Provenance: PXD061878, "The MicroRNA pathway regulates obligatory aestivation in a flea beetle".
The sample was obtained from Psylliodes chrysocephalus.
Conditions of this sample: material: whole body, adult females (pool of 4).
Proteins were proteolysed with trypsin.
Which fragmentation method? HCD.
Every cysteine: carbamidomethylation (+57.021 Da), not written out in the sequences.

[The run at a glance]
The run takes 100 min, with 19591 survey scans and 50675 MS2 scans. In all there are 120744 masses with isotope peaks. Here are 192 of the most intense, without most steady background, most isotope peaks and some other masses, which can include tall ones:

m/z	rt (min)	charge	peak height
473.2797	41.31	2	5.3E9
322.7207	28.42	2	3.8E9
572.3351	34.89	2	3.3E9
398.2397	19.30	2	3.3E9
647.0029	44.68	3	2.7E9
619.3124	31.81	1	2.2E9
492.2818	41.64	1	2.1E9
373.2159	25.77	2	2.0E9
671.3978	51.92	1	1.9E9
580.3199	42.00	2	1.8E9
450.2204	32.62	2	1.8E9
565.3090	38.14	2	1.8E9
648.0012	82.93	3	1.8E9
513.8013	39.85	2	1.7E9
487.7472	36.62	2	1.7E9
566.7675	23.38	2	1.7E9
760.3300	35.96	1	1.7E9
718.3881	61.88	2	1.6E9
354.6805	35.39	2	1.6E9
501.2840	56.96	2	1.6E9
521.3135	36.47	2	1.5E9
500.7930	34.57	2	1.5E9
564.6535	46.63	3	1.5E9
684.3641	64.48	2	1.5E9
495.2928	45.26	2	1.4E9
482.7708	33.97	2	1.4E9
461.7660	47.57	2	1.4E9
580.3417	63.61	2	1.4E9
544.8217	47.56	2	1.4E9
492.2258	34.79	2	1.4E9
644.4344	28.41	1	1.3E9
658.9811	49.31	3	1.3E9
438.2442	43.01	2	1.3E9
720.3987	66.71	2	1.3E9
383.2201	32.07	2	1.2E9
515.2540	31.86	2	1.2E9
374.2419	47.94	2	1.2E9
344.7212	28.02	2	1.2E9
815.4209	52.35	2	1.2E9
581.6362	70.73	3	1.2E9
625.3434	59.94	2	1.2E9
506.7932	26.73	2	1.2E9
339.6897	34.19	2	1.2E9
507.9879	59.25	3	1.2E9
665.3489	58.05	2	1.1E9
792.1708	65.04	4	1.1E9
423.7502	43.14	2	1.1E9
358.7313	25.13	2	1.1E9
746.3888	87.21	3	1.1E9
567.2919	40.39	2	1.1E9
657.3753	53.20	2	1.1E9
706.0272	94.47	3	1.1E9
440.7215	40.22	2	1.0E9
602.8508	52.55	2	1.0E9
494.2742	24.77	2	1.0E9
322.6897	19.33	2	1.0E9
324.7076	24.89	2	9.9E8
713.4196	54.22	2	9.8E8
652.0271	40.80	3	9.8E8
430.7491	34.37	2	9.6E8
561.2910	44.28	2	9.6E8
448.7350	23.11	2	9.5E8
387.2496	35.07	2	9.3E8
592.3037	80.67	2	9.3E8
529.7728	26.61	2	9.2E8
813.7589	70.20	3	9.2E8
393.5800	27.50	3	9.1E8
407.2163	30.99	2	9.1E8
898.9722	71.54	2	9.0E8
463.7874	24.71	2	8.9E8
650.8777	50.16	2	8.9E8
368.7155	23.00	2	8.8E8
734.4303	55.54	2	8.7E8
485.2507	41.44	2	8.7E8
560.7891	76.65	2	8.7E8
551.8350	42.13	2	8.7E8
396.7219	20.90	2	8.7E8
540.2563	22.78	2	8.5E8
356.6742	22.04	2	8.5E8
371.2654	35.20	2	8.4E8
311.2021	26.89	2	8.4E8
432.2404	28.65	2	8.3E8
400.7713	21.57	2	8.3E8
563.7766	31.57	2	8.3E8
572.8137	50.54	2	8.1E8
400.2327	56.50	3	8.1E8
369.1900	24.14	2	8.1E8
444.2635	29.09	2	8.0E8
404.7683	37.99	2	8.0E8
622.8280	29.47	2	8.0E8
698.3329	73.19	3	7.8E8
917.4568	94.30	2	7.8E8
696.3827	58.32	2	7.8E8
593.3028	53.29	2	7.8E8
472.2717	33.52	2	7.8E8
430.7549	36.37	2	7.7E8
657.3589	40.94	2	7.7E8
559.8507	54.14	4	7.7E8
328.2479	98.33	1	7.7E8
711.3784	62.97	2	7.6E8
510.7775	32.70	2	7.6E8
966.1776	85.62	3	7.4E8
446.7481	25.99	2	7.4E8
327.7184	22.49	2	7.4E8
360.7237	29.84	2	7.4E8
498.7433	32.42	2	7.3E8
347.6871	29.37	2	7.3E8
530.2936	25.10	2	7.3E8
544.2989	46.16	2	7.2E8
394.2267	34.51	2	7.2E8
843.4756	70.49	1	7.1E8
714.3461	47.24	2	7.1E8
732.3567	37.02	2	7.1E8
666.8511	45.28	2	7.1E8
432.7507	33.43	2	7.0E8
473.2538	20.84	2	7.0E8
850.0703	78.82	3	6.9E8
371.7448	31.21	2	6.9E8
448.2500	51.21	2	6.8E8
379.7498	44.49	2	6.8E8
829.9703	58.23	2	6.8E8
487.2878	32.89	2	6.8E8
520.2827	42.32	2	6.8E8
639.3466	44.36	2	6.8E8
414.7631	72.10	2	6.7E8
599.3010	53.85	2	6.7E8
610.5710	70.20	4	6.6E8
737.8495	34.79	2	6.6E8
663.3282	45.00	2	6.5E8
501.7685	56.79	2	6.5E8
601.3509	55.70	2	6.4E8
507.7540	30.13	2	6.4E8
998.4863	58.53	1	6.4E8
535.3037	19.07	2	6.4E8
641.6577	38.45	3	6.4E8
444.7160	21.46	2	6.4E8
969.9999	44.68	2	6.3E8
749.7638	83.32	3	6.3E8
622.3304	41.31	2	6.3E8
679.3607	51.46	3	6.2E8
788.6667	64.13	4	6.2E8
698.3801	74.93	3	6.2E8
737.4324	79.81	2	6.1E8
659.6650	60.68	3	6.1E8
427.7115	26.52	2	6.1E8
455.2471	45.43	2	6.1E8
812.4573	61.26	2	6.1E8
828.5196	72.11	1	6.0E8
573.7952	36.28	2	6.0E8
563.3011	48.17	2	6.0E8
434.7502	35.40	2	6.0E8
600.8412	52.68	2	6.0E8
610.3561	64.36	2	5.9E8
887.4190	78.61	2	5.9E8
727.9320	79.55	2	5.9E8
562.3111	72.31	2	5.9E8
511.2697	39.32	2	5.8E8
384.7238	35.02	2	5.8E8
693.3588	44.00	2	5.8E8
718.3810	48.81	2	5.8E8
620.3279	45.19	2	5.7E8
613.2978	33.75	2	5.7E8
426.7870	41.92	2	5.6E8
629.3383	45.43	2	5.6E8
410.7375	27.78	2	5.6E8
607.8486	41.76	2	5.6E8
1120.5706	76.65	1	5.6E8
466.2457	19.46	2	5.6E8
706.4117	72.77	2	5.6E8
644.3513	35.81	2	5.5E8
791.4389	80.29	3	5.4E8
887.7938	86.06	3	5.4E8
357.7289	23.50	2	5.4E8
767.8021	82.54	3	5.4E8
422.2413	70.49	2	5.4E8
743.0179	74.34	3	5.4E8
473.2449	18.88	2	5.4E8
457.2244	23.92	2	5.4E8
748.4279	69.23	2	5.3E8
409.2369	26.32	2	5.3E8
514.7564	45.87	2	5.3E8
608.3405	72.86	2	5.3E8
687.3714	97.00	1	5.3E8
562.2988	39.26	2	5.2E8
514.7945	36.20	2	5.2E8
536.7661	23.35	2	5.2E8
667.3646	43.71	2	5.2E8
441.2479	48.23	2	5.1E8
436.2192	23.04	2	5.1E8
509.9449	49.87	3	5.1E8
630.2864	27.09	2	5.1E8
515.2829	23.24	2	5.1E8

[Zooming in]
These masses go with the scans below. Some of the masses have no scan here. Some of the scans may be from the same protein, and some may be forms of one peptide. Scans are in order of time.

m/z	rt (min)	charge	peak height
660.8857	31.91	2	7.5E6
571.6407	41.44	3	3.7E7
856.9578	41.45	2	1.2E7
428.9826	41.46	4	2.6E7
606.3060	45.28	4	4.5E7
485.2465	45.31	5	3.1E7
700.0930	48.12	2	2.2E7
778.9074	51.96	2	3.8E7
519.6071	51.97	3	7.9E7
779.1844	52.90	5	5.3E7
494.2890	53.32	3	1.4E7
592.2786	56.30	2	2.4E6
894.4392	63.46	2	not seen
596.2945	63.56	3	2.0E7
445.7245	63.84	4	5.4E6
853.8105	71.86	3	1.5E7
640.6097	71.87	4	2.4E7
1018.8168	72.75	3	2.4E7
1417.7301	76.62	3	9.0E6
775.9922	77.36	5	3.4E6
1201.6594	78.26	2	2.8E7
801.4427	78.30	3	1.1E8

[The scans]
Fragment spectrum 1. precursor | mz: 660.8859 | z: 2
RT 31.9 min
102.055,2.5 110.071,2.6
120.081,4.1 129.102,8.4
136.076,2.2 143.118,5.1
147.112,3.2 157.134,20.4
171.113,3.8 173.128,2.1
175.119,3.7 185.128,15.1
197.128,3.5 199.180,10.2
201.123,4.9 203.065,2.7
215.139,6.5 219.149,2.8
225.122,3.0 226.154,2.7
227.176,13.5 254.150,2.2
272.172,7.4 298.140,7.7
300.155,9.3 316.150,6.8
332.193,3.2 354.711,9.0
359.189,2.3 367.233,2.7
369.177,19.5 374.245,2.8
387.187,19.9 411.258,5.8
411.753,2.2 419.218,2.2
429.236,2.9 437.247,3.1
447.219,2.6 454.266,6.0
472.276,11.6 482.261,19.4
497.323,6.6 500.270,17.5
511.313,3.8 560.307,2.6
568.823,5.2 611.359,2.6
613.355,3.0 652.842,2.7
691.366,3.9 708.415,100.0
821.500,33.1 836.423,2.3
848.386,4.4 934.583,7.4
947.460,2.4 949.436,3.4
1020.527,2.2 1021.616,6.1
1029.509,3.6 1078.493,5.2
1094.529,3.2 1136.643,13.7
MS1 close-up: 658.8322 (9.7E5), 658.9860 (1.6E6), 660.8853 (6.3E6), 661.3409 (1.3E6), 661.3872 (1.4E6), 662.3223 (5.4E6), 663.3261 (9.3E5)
Rank 1: ALDSIIPNPKPR
Match confidence: very high, 99%
From: Fatty acid synthase (PSYICH_LOCUS15116, A0A9P0DBQ1)
Peak assignments:
ion	m/z
a2	157.134
int. SI-CO	173.128
y1	175.119
b2	185.128
int. II-CO	199.180
int. SI	201.123
int. DS	203.065
int. PK	226.154
int. II	227.176
y2	272.172
int. LDS-H2O	298.140
b3	300.155
int. LDS	316.150
y6^2	354.711
a4	359.189
b4-H2O	369.177
b4	387.187
y7^2	411.258
int. LDSI	429.236
a5	472.276
b5-H2O	482.261
y4	497.323
b5	500.270
y9^2	511.313
y10-NH3^2	560.307
y10^2	568.823
y5	611.359
b6	613.355
y6	708.415
y7	821.500
y8	934.583
y9	1021.616
y10	1136.643

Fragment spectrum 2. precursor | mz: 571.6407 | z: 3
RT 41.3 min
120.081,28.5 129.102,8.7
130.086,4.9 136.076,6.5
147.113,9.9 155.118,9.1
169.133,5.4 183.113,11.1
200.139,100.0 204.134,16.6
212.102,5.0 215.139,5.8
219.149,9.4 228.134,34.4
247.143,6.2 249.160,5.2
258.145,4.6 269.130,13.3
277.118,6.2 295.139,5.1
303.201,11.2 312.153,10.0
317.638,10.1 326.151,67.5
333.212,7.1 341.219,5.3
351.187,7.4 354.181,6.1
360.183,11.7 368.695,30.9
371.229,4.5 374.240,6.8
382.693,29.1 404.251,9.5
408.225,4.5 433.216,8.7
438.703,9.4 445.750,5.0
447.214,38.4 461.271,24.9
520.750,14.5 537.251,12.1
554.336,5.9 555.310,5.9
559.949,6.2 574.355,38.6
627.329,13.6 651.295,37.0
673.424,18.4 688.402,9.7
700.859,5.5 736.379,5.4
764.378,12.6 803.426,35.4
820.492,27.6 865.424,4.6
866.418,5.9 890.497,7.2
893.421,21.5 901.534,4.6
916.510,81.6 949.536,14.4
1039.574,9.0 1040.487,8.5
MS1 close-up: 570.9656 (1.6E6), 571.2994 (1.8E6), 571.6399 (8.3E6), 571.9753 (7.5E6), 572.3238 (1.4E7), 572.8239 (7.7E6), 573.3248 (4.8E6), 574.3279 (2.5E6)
Rank 1: RGHADNLEFVLSAVGK
Match confidence: very high, 99%
From: Fatty acid synthase (PSYICH_LOCUS15116, A0A9P0DBQ1)
Peak assignments:
ion	m/z
Imm-F	120.081
y1-H2O	129.102
y1-NH3	130.086
y1	147.113
y2	204.134
int. FV-CO	219.149
int. FV	247.143
int. SAV	258.145
b5^2	269.130
int. EF	277.118
y3	303.201
b6-NH3^2	317.638
b6^2	326.151
b3	351.187
int. VLSA	371.229
y4	374.240
b7^2	382.693
b8-NH3^2	438.703
b8^2	447.214
y5	461.271
b9^2	520.750
b5	537.251
y6	574.355
b6	651.295
y7	673.424
a7	736.379
b7	764.378
y8	820.492
a8	865.424
b8	893.421
y9	949.536
b9	1040.487
Likely also present: NIIDNAVASVK/2 at m/z 572.32, with b2 228.134, y3 333.212, b3 341.219, y4 404.251, y7 688.402, y8 803.426, y9 916.510

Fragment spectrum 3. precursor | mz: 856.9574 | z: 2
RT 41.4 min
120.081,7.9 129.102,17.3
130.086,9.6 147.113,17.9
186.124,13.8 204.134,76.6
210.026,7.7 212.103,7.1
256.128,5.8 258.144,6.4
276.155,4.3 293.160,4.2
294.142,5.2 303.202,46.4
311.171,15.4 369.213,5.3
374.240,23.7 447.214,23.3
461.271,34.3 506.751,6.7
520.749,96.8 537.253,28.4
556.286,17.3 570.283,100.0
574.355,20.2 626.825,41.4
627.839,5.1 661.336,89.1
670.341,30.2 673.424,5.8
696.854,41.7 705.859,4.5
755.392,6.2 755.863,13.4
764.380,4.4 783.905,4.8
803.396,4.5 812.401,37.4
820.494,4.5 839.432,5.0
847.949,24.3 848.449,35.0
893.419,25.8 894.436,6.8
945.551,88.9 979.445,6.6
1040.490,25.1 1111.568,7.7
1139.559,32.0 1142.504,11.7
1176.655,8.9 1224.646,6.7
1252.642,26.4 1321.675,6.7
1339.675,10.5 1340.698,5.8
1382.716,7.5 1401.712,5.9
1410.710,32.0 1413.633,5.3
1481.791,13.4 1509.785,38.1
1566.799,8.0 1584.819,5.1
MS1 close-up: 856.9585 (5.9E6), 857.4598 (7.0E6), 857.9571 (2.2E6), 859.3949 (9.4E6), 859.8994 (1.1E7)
The same neutral mass as scan 2, in a different charge state and at about the same time. Shared peaks include that scan's y1, y2, y3, y4, y5, y6, y7 and y8.
Rank 1: RGHADNLEFVLSAVGK
Match confidence: very high, 99%
From: Fatty acid synthase (PSYICH_LOCUS15116, A0A9P0DBQ1)
Peak assignments:
ion	m/z
Imm-F	120.081
y1-H2O	129.102
y1-NH3	130.086
y1	147.113
y2-H2O	186.124
y2	204.134
int. SAV	258.144
y3	303.202
y4	374.240
b8^2	447.214
y5	461.271
b9^2	520.749
b5	537.253
b10^2	570.283
y6	574.355
b11^2	626.825
b12-H2O^2	661.336
b12^2	670.341
y7	673.424
b13-H2O^2	696.854
b13^2	705.859
b14^2	755.392
b7	764.380
b15^2	783.905
y8	820.494
p-H2O^2	847.949
p-NH3^2	848.449
b8	893.419
b9	1040.490
a10	1111.568
b10	1139.559
y11	1176.655
a11	1224.646
b11	1252.642
b12-H2O	1321.675
b12	1339.675
a13	1382.716
b13	1410.710
a14	1481.791
b14	1509.785
b15	1566.799

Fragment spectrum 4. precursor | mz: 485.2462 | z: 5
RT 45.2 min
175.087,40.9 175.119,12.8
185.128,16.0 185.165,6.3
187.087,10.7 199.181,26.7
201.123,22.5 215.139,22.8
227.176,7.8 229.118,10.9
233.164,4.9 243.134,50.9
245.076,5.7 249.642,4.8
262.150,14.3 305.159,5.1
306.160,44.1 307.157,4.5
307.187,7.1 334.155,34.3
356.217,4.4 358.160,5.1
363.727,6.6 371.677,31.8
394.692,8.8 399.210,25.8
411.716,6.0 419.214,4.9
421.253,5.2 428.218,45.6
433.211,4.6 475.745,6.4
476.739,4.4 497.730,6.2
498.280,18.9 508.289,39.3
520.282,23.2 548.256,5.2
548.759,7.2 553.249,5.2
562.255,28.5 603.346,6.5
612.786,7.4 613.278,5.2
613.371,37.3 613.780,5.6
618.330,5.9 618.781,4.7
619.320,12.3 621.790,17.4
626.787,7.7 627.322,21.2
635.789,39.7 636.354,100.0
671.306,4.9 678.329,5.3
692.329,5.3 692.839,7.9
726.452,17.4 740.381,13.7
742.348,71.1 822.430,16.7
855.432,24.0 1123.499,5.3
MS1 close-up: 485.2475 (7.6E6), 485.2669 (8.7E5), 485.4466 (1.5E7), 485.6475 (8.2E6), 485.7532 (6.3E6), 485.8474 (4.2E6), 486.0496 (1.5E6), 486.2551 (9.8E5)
Rank 1: IEQHKNDEEFLALIDEVHSR
Match confidence: very high, 99%
From: Fatty acid synthase (PSYICH_LOCUS15116, A0A9P0DBQ1)
Peak assignments:
ion	m/z
y1	175.119
int. LA	185.128
int. LI-CO	199.181
int. ID-CO	201.123
a2	215.139
int. LI	227.176
int. ID	229.118
b2	243.134
int. DE	245.076
y4^2	249.642
y2	262.150
y5-H2O^2	305.159
int. IDE	358.160
y6^2	371.677
y3	399.210
y7-H2O^2	419.214
y7^2	428.218
b7^2	433.211
b8^2	497.730
y4	498.280
y9^2	520.282
b9-H2O^2	553.249
b9^2	562.255
b5-H2O	618.330
b5-NH3	619.320
b10-H2O^2	626.787
y5	627.322
b10^2	635.789
b5	636.354
b11^2	692.329
y6	742.348
y7	855.432
b9	1123.499

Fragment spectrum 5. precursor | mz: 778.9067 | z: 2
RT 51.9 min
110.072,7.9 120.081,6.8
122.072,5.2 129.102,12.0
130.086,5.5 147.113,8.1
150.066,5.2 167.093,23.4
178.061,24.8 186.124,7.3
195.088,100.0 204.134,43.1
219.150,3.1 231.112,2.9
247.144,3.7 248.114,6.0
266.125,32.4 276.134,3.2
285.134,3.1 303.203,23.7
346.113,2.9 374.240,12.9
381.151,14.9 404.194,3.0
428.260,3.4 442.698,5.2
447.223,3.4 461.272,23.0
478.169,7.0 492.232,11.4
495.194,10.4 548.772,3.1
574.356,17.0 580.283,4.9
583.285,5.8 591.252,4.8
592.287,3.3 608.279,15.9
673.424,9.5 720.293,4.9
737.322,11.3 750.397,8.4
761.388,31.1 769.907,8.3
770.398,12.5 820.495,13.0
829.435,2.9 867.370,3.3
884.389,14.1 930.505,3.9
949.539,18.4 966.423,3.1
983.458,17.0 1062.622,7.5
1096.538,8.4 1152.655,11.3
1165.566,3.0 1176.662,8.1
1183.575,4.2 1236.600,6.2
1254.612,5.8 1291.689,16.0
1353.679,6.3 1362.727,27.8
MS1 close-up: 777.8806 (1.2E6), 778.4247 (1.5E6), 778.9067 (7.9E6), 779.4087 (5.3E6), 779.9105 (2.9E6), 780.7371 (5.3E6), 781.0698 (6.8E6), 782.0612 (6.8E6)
Against scan 3, this peptide measures about 156.10 Da lighter. Shared peaks include scan 3's y2, y3, y4, y5, y6, y7, y8 and y11. Shifted by that mass, divided by the ion's charge: scan 3's b5 to 381.151 (b4 here), b7 to 608.279 (b6 here), b8 to 737.322 (b7 here), b9 to 884.389 (b8 here), b9^2 to 442.698 (b8^2 here).
Rank 1: GHADNLEFVLSAVGK
Match confidence: very high, 99%
From: Fatty acid synthase (PSYICH_LOCUS15116, A0A9P0DBQ1)
Peak assignments:
ion	m/z
Imm-H	110.072
Imm-F	120.081
y1-H2O	129.102
y1-NH3	130.086
y1	147.113
a2	167.093
y2-H2O	186.124
b2	195.088
y2	204.134
int. FV-CO	219.150
int. FV	247.144
b3-H2O	248.114
b3	266.125
y3	303.203
y4	374.240
b4	381.151
b8^2	442.698
y5	461.272
b5-NH3	478.169
b9^2	492.232
b5	495.194
b10^2	548.772
y6	574.356
a6	580.283
b11-H2O^2	583.285
b6-NH3	591.252
b11^2	592.287
b6	608.279
y7	673.424
b7-NH3	720.293
b7	737.322
y14^2	750.397
p-H2O^2	769.907
p-NH3^2	770.398
y8	820.495
b8-NH3	867.370
b8	884.389
y9	949.539
b9-NH3	966.423
b9	983.458
y10	1062.622
b10	1096.538
b11-H2O	1165.566
y11	1176.662
b11	1183.575
b12-H2O	1236.600
b12	1254.612
y12	1291.689
b13	1353.679
y13	1362.727

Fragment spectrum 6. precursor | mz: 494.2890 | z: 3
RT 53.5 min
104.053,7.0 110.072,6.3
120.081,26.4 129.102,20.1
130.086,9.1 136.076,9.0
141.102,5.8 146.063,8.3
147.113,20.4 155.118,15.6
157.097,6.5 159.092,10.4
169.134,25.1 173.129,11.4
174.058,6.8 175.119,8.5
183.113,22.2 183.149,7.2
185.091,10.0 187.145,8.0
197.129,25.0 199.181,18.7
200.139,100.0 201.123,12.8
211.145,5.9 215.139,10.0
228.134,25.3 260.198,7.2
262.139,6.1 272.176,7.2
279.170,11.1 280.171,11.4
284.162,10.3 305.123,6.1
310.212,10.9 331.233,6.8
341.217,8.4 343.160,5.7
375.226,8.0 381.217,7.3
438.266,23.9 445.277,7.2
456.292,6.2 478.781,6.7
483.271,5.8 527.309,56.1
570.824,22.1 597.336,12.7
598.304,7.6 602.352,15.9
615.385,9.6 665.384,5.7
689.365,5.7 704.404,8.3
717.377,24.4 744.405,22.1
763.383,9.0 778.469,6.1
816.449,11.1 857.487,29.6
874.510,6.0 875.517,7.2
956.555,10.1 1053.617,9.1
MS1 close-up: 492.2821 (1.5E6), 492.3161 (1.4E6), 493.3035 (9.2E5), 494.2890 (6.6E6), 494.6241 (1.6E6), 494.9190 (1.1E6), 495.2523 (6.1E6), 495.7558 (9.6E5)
Rank 1: NLLSPVLFHEALK
Match confidence: very high, 99%
From: Fatty acid synthase (PSYICH_LOCUS15116, A0A9P0DBQ1)
Peak assignments:
ion	m/z
Imm-H	110.072
Imm-F	120.081
y1-H2O	129.102
y1-NH3	130.086
y1	147.113
int. SP-CO	157.097
int. PV-CO	169.134
int. LS-CO	173.129
int. LS-H2O	183.113
int. SP	185.091
int. PV	197.129
a2	200.139
int. LS	201.123
b2	228.134
y2	260.198
int. SPV	284.162
int. PVL	310.212
y3	331.233
b3	341.217
y8^2	478.781
y9^2	527.309
y10^2	570.824
y5	597.336
y6	744.405
y7	857.487
y8	956.555
y9	1053.617

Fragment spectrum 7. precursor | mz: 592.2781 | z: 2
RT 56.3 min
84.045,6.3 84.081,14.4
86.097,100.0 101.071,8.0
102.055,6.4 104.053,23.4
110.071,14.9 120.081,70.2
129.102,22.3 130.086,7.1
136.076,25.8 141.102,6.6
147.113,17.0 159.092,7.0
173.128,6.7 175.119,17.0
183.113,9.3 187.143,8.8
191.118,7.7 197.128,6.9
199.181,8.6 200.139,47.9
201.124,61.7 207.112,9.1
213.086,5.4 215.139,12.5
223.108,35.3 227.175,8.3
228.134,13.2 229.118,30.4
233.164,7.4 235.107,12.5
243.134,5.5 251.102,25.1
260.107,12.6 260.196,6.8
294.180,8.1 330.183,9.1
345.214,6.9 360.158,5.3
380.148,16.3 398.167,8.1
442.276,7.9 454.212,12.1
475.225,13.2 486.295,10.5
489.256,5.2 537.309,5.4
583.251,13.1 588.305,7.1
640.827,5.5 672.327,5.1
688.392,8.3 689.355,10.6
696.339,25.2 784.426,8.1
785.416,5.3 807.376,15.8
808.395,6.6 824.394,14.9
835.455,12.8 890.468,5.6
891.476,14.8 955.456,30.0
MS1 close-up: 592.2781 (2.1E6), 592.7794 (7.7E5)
Rank 1: DLMQLECFK
Match confidence: very high, 99%
From: Fatty acid synthase (PSYICH_LOCUS15116, A0A9P0DBQ1)
Peak assignments:
ion	m/z
Imm-E-H2O	84.045
Imm-K-NH3	84.081
Imm-L/I	86.097
Imm-Q	101.071
Imm-E	102.055
Imm-M	104.053
Imm-F	120.081
y1-H2O	129.102
y1-NH3	130.086
y1	147.113
a2	201.124
int. LE-CO	215.139
b2	229.118
int. LE	243.134
int. MQ	260.107
y2	294.180
b3	360.158
y3	454.212
y4	583.251
y5	696.339
y6-NH3	807.376
y6	824.394

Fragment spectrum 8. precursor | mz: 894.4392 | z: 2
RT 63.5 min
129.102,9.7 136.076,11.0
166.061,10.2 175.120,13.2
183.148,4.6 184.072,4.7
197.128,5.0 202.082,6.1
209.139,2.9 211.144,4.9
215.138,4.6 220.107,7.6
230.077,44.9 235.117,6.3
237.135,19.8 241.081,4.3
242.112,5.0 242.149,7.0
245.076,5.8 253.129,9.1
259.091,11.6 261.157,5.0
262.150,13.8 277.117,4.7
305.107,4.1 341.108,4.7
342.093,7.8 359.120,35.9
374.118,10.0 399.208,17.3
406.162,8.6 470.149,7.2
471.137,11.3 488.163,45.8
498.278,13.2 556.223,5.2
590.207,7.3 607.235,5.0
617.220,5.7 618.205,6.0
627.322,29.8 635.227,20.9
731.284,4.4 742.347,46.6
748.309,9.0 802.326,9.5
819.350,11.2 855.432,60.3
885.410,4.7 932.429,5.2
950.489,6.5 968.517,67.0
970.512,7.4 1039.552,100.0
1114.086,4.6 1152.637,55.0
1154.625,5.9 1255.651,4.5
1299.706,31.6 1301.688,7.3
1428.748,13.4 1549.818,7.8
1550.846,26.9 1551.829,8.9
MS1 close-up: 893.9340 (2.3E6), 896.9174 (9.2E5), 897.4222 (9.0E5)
Rank 1: NDEEFLALIDEVHSR at M+1
Match confidence: very high, 99%
From: Fatty acid synthase (PSYICH_LOCUS15116, A0A9P0DBQ1)
Peak assignments:
ion	m/z
y1	175.120
a2	202.082
int. VH-CO	209.139
b2	230.077
int. VH	237.135
int. EE-H2O	241.081
int. DE	245.076
int. EE	259.091
int. FL	261.157
y2	262.150
int. EF	277.117
b3-H2O	341.108
b3-NH3	342.093
b3	359.120
int. DEE	374.118
y3	399.208
int. EEF	406.162
b4-H2O	470.149
b4-NH3	471.137
b4	488.163
y4	498.278
a5	607.235
b5-H2O	617.220
b5-NH3	618.205
y5	627.322
b5	635.227
b6-NH3	731.284
y6	742.347
b6	748.309
b7-NH3	802.326
b7	819.350
y7	855.432
b8	932.429
y8	968.517
y9	1039.552
y10	1152.637
y11	1299.706
y12	1428.748

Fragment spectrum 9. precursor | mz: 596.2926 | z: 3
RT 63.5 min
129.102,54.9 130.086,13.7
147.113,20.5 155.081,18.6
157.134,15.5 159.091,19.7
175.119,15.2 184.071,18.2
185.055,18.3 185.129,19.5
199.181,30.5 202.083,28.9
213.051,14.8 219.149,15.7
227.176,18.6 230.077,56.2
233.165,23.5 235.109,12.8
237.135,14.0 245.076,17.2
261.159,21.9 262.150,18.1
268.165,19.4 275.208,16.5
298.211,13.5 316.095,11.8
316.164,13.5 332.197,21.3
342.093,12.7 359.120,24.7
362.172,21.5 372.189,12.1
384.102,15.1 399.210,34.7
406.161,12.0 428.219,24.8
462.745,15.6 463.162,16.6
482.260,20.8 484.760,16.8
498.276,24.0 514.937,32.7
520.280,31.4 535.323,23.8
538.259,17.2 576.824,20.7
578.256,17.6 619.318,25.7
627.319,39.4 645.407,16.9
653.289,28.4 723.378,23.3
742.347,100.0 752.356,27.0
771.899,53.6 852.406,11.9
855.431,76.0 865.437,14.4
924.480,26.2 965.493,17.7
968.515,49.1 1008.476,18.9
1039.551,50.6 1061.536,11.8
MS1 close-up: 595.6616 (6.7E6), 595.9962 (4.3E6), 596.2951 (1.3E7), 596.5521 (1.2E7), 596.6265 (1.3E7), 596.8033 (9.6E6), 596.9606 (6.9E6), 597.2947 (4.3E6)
Compared with scan 4, this peptide measures about 635.34 Da lighter. Shared peaks include scan 4's y2, y3, y4, y5, y6, y7, y7^2 and y9^2.
Rank 1: NDEEFLALIDEVHSR
Match confidence: very high, 99%
From: Fatty acid synthase (PSYICH_LOCUS15116, A0A9P0DBQ1)
Peak assignments:
ion	m/z
int. LA-CO	157.134
y1	175.119
int. LA	185.129
int. LI-CO	199.181
a2	202.083
b2-NH3	213.051
int. LI	227.176
b2	230.077
int. FL-CO	233.165
int. DE	245.076
int. FL	261.159
y2	262.150
int. LAL	298.211
int. FLA	332.197
b3-NH3	342.093
b3	359.120
y3	399.210
int. EEF	406.161
y7^2	428.219
y8^2	484.760
y4	498.276
y9^2	520.280
y10^2	576.824
y5	627.319
y6	742.347
y7	855.431
y8	968.515
y9	1039.551
Likely also present: VHPVVLFQIVDAYER/3 at m/z 595.66, with b2 237.135, y4 538.259, b6 645.407, y5 653.289, y6 752.356, y7 865.437

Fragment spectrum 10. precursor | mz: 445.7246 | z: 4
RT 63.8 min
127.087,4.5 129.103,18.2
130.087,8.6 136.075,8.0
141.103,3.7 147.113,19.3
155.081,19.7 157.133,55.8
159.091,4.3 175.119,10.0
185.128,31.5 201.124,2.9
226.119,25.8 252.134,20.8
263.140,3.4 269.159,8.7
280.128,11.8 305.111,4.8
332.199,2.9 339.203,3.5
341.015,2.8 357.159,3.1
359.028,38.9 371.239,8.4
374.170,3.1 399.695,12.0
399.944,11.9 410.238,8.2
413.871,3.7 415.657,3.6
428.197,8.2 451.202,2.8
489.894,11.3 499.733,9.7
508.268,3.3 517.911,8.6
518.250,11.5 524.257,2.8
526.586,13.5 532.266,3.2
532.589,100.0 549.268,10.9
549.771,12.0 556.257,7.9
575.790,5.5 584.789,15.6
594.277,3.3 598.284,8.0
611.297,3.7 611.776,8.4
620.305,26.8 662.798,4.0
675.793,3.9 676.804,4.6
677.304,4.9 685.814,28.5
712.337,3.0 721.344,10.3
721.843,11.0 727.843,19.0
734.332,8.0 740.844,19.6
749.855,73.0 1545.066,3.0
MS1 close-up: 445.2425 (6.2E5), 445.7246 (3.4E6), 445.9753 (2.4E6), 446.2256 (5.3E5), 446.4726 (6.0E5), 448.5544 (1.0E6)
Rank 1: LAPGAMAAVGLTWEQVK plus a calcium ion in place of two protons (+37.947 Da), site not determined
Match confidence: high, 90%
From: Fatty acid synthase (PSYICH_LOCUS15116, A0A9P0DBQ1)
Peak assignments:
ion	m/z
int. PG-CO	127.087
y1-H2O	129.103
y1-NH3	130.087
y1	147.113
int. PG	155.081
a2	157.133
Imm-W	159.091
b2	185.128
int. APG	226.119
b4	339.203
int. PGAM	357.159
y15^4	399.695
y15^4 iso1	399.944
b5	410.238
int. PGAMA	428.197
y8^2	499.733
y9^2	549.268
y9^2 iso1	549.771
y10^2	584.789
y11-H2O^2	611.297
y11^2	620.305
y13-H2O^2	712.337
y13^2	721.344
y13^2 iso1	721.843
y14-H2O^2	740.844
y14^2	749.855

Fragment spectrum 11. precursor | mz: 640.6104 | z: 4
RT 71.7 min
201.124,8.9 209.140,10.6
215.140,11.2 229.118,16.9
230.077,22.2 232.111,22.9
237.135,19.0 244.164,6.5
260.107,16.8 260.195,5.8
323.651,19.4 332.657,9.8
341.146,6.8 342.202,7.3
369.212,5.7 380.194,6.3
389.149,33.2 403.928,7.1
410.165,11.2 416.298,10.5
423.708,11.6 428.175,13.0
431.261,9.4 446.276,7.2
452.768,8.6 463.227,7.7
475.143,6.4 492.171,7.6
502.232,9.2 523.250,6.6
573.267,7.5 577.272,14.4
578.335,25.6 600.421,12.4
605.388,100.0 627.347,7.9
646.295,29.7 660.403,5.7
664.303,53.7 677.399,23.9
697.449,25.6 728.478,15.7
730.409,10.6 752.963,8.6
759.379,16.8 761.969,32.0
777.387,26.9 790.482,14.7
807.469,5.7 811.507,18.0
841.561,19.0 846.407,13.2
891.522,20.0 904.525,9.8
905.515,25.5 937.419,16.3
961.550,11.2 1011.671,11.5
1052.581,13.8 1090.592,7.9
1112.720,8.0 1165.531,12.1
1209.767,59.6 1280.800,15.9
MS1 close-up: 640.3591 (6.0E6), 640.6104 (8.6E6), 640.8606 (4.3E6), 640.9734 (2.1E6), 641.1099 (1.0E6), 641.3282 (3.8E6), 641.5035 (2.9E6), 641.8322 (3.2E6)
Rank 1: HVPENSICVEIAPTGLLQAILKR at M+1
Match confidence: very high, 99%
From: Fatty acid synthase (PSYICH_LOCUS15116, A0A9P0DBQ1)
Peak assignments:
ion	m/z
int. SI	201.124
a2	209.140
int. VE	229.118
int. CV-CO	232.111
b2	237.135
int. CV	260.107
b6-H2O^2	323.651
b6^2	332.657
int. PEN	341.146
int. VEI	342.202
int. PTGL	369.212
b7-H2O^2	380.194
int. CVE	389.149
y11^3	403.928
y3	416.298
int. PENS	428.175
b4	463.227
int. ICVE	502.232
b5	577.272
y5	600.421
y11^2	605.388
b6-H2O	646.295
b6	664.303
y13^2	697.449
y6	728.478
y14-H2O^2	752.963
b7-H2O	759.379
y14^2	761.969
b7	777.387
y15^2	811.507
y7	841.561
y16^2	891.522
b8	937.419
y9	1011.671
y10	1112.720
b10	1165.531
y11	1209.767
y12	1280.800

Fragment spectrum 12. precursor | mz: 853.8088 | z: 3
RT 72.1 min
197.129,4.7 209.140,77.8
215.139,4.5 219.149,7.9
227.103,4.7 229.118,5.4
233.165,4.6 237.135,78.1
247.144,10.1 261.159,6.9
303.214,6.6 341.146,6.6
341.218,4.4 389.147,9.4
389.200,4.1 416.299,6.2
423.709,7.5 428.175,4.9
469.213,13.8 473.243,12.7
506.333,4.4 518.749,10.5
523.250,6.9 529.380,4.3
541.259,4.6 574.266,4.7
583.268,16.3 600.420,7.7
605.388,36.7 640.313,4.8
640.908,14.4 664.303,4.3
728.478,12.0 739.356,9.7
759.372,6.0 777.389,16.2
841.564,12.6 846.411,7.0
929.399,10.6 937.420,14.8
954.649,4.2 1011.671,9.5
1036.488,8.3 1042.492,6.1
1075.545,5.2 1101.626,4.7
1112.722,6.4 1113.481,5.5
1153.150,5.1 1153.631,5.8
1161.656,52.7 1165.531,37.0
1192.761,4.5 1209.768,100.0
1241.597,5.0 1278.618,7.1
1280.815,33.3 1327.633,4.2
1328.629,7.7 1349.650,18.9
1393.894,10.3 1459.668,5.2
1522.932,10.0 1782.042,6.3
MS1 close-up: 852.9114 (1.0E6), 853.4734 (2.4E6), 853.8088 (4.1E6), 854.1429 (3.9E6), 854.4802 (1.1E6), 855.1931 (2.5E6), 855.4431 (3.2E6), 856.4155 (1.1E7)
Rank 1: HVPENSICVEIAPTGLLQAILKR at M+1
Match confidence: very high, 99%
From: Fatty acid synthase (PSYICH_LOCUS15116, A0A9P0DBQ1)
Peak assignments:
ion	m/z
int. VP	197.129
a2	209.140
int. PE	227.103
int. VE	229.118
b2	237.135
y2	303.214
int. PEN	341.146
int. CVE	389.147
b7^2	389.200
y3	416.299
int. PENS	428.175
b8^2	469.213
y9^2	506.333
b9^2	518.749
y4	529.380
int. PENSI	541.259
b10-H2O^2	574.266
b10^2	583.268
y5	600.420
y11^2	605.388
y12^2	640.908
b6	664.303
y6	728.478
b7-H2O	759.372
b7	777.389
y7	841.564
b8	937.420
y8	954.649
y9	1011.671
b9	1036.488
y10	1112.722
y21^2	1161.656
b10	1165.531
y11	1209.768
b11	1278.618
y12	1280.815
b12	1349.650
y13	1393.894
y14	1522.932
y16	1782.042

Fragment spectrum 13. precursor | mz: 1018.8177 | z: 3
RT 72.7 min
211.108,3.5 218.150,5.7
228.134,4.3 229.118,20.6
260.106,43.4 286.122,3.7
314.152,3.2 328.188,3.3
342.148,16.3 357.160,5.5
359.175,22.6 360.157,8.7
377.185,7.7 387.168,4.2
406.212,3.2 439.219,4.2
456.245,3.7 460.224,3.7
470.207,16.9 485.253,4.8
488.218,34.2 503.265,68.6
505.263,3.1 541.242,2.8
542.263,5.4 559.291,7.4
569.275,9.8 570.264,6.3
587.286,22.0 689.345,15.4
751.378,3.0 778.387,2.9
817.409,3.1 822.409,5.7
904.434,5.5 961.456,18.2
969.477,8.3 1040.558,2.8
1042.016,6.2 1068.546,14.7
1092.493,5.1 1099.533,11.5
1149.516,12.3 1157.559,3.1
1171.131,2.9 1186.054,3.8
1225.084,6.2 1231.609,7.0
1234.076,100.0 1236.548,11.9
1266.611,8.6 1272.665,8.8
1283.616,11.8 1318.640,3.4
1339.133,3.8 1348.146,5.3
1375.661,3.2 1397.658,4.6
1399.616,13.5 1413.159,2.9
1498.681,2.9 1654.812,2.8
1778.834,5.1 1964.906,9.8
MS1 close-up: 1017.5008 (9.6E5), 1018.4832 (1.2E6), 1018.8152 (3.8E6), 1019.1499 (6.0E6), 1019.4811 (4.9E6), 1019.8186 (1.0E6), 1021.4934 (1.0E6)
Rank 1: EVMQVPGDDRPIAFVYSGMGSQWPGMAK at M+1
Match confidence: very high, 99%
From: Fatty acid synthase (PSYICH_LOCUS15116, A0A9P0DBQ1)
Peak assignments:
ion	m/z
b2-H2O	211.108
y2	218.150
int. QV	228.134
b2	229.118
int. MQ	260.106
int. PGM	286.122
b3-H2O	342.148
int. PGMA	357.160
int. VMQ	359.175
b3	360.157
y4	406.212
a4	460.224
b4-H2O	470.207
b4	488.218
y5	503.265
a5	559.291
b5-H2O	569.275
b5-NH3	570.264
b5	587.286
y6	689.345
b14^2	778.387
y7	817.409
y8	904.434
y9	961.456
y19^2	1042.016
y10	1092.493
y20^2	1099.533
y11	1149.516
y23-H2O^2	1225.084
y23^2	1234.076
y12	1236.548
y24^2	1283.616
y25-NH3^2	1339.133
y13	1399.616
y26^2	1413.159
y14	1498.681
b15	1654.812

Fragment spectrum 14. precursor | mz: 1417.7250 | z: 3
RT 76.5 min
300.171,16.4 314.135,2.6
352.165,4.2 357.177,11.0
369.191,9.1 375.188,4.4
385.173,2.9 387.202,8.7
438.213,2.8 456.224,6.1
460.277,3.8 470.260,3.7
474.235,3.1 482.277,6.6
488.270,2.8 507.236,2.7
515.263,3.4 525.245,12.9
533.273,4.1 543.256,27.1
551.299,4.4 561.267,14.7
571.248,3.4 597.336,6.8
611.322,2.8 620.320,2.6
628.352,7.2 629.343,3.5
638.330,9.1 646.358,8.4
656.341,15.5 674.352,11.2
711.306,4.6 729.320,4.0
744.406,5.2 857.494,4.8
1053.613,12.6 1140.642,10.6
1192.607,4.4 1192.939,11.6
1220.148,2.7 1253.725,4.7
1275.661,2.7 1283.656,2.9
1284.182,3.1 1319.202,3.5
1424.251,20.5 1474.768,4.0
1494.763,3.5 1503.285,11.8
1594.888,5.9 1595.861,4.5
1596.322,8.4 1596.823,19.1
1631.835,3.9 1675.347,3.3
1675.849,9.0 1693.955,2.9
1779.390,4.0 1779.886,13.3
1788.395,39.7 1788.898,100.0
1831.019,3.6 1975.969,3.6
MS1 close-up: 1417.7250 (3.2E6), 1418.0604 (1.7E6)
Rank 1: WISSSIPESAWGTPLAQQSSAAYHVNNLLSPVLFHEALK at M+2
Match confidence: high, 95%
From: Fatty acid synthase (PSYICH_LOCUS15116, A0A9P0DBQ1)
Peak assignments:
ion	m/z
b2	300.171
int. PES	314.135
b3-H2O	369.191
int. ISSS	375.188
int. PESA	385.173
b3	387.202
b4-H2O	456.224
y4	460.277
y8-NH3^2	470.260
b4	474.235
a5	533.273
b5-H2O	543.256
b5	561.267
int. PESAW	571.248
y5	597.336
a6	646.358
b6-H2O	656.341
b6	674.352
y6	744.406
y7	857.494
y9	1053.613
y10	1140.642
y11	1253.725
y23^2	1283.656
y24^2	1319.202
y26^2	1424.251
y27^2	1474.768
y28-NH3^2	1494.763
y28^2	1503.285
y14	1594.888
y29^2	1596.322
y29^2 iso1	1596.823
y30^2	1631.835
y31^2	1675.347
y31^2 iso1	1675.849
y15	1693.955
y33-H2O^2	1779.390
y33-NH3^2	1779.886
y33^2	1788.395
y33^2 iso1	1788.898
y16	1831.019

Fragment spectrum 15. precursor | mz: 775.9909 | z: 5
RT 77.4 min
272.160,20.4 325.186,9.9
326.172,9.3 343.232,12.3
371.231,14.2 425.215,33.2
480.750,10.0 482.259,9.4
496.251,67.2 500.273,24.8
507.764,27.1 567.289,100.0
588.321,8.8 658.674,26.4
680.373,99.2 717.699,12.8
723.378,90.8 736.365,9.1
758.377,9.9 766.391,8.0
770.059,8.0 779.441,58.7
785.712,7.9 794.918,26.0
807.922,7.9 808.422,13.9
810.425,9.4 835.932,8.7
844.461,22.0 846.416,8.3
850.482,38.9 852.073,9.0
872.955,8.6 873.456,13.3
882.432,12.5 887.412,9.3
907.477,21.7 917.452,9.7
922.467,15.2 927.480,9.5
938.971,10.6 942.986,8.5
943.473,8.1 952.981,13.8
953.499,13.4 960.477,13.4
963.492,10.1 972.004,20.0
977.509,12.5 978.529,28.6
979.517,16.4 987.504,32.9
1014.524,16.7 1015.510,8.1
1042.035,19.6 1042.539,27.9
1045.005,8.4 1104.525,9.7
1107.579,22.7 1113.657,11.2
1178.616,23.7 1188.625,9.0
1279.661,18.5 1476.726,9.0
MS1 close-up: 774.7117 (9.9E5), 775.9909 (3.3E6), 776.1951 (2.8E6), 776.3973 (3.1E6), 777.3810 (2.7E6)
Rank 1: TLGVEPNVIVGHSVGEVGCAYADGTLTAEQAVLAAYSR at M+1
Match confidence: very high, 98%
From: Fatty acid synthase (PSYICH_LOCUS15116, A0A9P0DBQ1)
Peak assignments:
ion	m/z
b3	272.160
int. VEP	326.172
a4	343.232
b4	371.231
y3	425.215
b5-H2O	482.259
y4	496.251
b5	500.273
y5	567.289
y6	680.373
y7	779.441
b16^2	794.918
b8	810.425
b17-NH3^2	835.932
b17^2	844.461
y8	850.482
b18^2	872.955
b18^2 iso1	873.456
b19^2	952.981
y9	978.529
y10	1107.579
y11	1178.616
y12	1279.661
y29^2	1476.726

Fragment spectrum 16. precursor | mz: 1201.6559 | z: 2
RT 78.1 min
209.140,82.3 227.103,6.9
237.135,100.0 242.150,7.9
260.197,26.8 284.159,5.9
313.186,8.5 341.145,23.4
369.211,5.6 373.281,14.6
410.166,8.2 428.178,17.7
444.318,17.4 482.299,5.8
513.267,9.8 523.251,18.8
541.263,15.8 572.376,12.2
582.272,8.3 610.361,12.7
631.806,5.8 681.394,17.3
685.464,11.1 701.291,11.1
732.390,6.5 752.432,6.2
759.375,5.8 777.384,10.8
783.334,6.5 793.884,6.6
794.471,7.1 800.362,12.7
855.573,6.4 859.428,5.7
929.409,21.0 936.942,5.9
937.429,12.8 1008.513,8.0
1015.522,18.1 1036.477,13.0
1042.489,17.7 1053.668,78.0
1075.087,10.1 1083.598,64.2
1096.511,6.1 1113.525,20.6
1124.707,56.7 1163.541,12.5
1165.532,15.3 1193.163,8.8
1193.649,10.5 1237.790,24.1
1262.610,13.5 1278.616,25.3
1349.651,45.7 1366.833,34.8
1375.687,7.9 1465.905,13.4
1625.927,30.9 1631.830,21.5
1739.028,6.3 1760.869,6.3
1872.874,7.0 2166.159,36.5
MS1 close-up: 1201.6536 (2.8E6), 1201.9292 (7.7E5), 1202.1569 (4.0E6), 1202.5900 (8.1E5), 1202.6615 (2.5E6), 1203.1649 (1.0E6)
Rank 1: HVPENSICVEIAPTGLLQAILK
Match confidence: very high, 99%
From: Fatty acid synthase (PSYICH_LOCUS15116, A0A9P0DBQ1)
Peak assignments:
ion	m/z
a2	209.140
int. PE	227.103
b2	237.135
int. LQ	242.150
y2	260.197
int. LQA	313.186
int. PEN	341.145
int. PTGL	369.211
y3	373.281
int. PENS	428.178
y4	444.318
int. PTGLL	482.299
int. PENSI	541.263
y5	572.376
y6	685.464
int. PENSIC	701.291
b7-H2O	759.375
b7	777.384
b15-H2O^2	793.884
y8	855.573
b16^2	859.428
b8	937.429
b19^2	1015.522
y10	1053.668
y20-NH3^2	1075.087
y20^2	1083.598
y11	1124.707
b10	1165.532
y12	1237.790
b11	1278.616
b12	1349.651
y13	1366.833
y14	1465.905
y15	1625.927
y16	1739.028

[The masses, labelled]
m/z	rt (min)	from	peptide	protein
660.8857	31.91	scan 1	ALDSIIPNPKPR	Fatty acid synthase (A0A9P0DBQ1)
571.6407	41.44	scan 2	RGHADNLEFVLSAVGK	Fatty acid synthase (A0A9P0DBQ1)
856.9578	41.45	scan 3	RGHADNLEFVLSAVGK	Fatty acid synthase (A0A9P0DBQ1)
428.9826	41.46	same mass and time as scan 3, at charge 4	RGHADNLEFVLSAVGK	Fatty acid synthase (A0A9P0DBQ1)
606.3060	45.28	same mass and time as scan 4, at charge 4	IEQHKNDEEFLALIDEVHSR	Fatty acid synthase (A0A9P0DBQ1)
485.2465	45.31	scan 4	IEQHKNDEEFLALIDEVHSR	Fatty acid synthase (A0A9P0DBQ1)
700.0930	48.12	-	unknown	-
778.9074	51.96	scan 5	GHADNLEFVLSAVGK	Fatty acid synthase (A0A9P0DBQ1)
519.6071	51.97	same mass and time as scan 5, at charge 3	GHADNLEFVLSAVGK	Fatty acid synthase (A0A9P0DBQ1)
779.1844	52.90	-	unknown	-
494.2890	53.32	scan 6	NLLSPVLFHEALK	Fatty acid synthase (A0A9P0DBQ1)
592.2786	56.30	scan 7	DLMQLECFK	Fatty acid synthase (A0A9P0DBQ1)
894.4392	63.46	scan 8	NDEEFLALIDEVHSR at M+1	Fatty acid synthase (A0A9P0DBQ1)
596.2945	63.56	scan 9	NDEEFLALIDEVHSR	Fatty acid synthase (A0A9P0DBQ1)
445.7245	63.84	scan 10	LAPGAMAAVGLTWEQVK, carrying a calcium ion in place of two protons (+37.947 Da) at an undetermined site	Fatty acid synthase (A0A9P0DBQ1)
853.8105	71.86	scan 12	HVPENSICVEIAPTGLLQAILKR at M+1	Fatty acid synthase (A0A9P0DBQ1)
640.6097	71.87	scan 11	HVPENSICVEIAPTGLLQAILKR at M+1	Fatty acid synthase (A0A9P0DBQ1)
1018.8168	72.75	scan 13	EVMQVPGDDRPIAFVYSGMGSQWPGMAK at M+1	Fatty acid synthase (A0A9P0DBQ1)
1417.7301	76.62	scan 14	WISSSIPESAWGTPLAQQSSAAYHVNNLLSPVLFHEALK at M+2	Fatty acid synthase (A0A9P0DBQ1)
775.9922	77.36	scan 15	TLGVEPNVIVGHSVGEVGCAYADGTLTAEQAVLAAYSR at M+1	Fatty acid synthase (A0A9P0DBQ1)
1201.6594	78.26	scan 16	HVPENSICVEIAPTGLLQAILK	Fatty acid synthase (A0A9P0DBQ1)
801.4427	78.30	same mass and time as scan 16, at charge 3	HVPENSICVEIAPTGLLQAILK	Fatty acid synthase (A0A9P0DBQ1)

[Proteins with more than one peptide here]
- Scans 1, 2, 3, 4, 5, 6, 7, 8, 9, 10, 11, 12, 13, 14, 15 and 16: 13 peptides of Fatty acid synthase (PSYICH_LOCUS15116, A0A9P0DBQ1). These scans cover residues 456-475, 495-531, 583-620, 629-645, 711-722, 726-787 and 801-816 of its 2380 residues.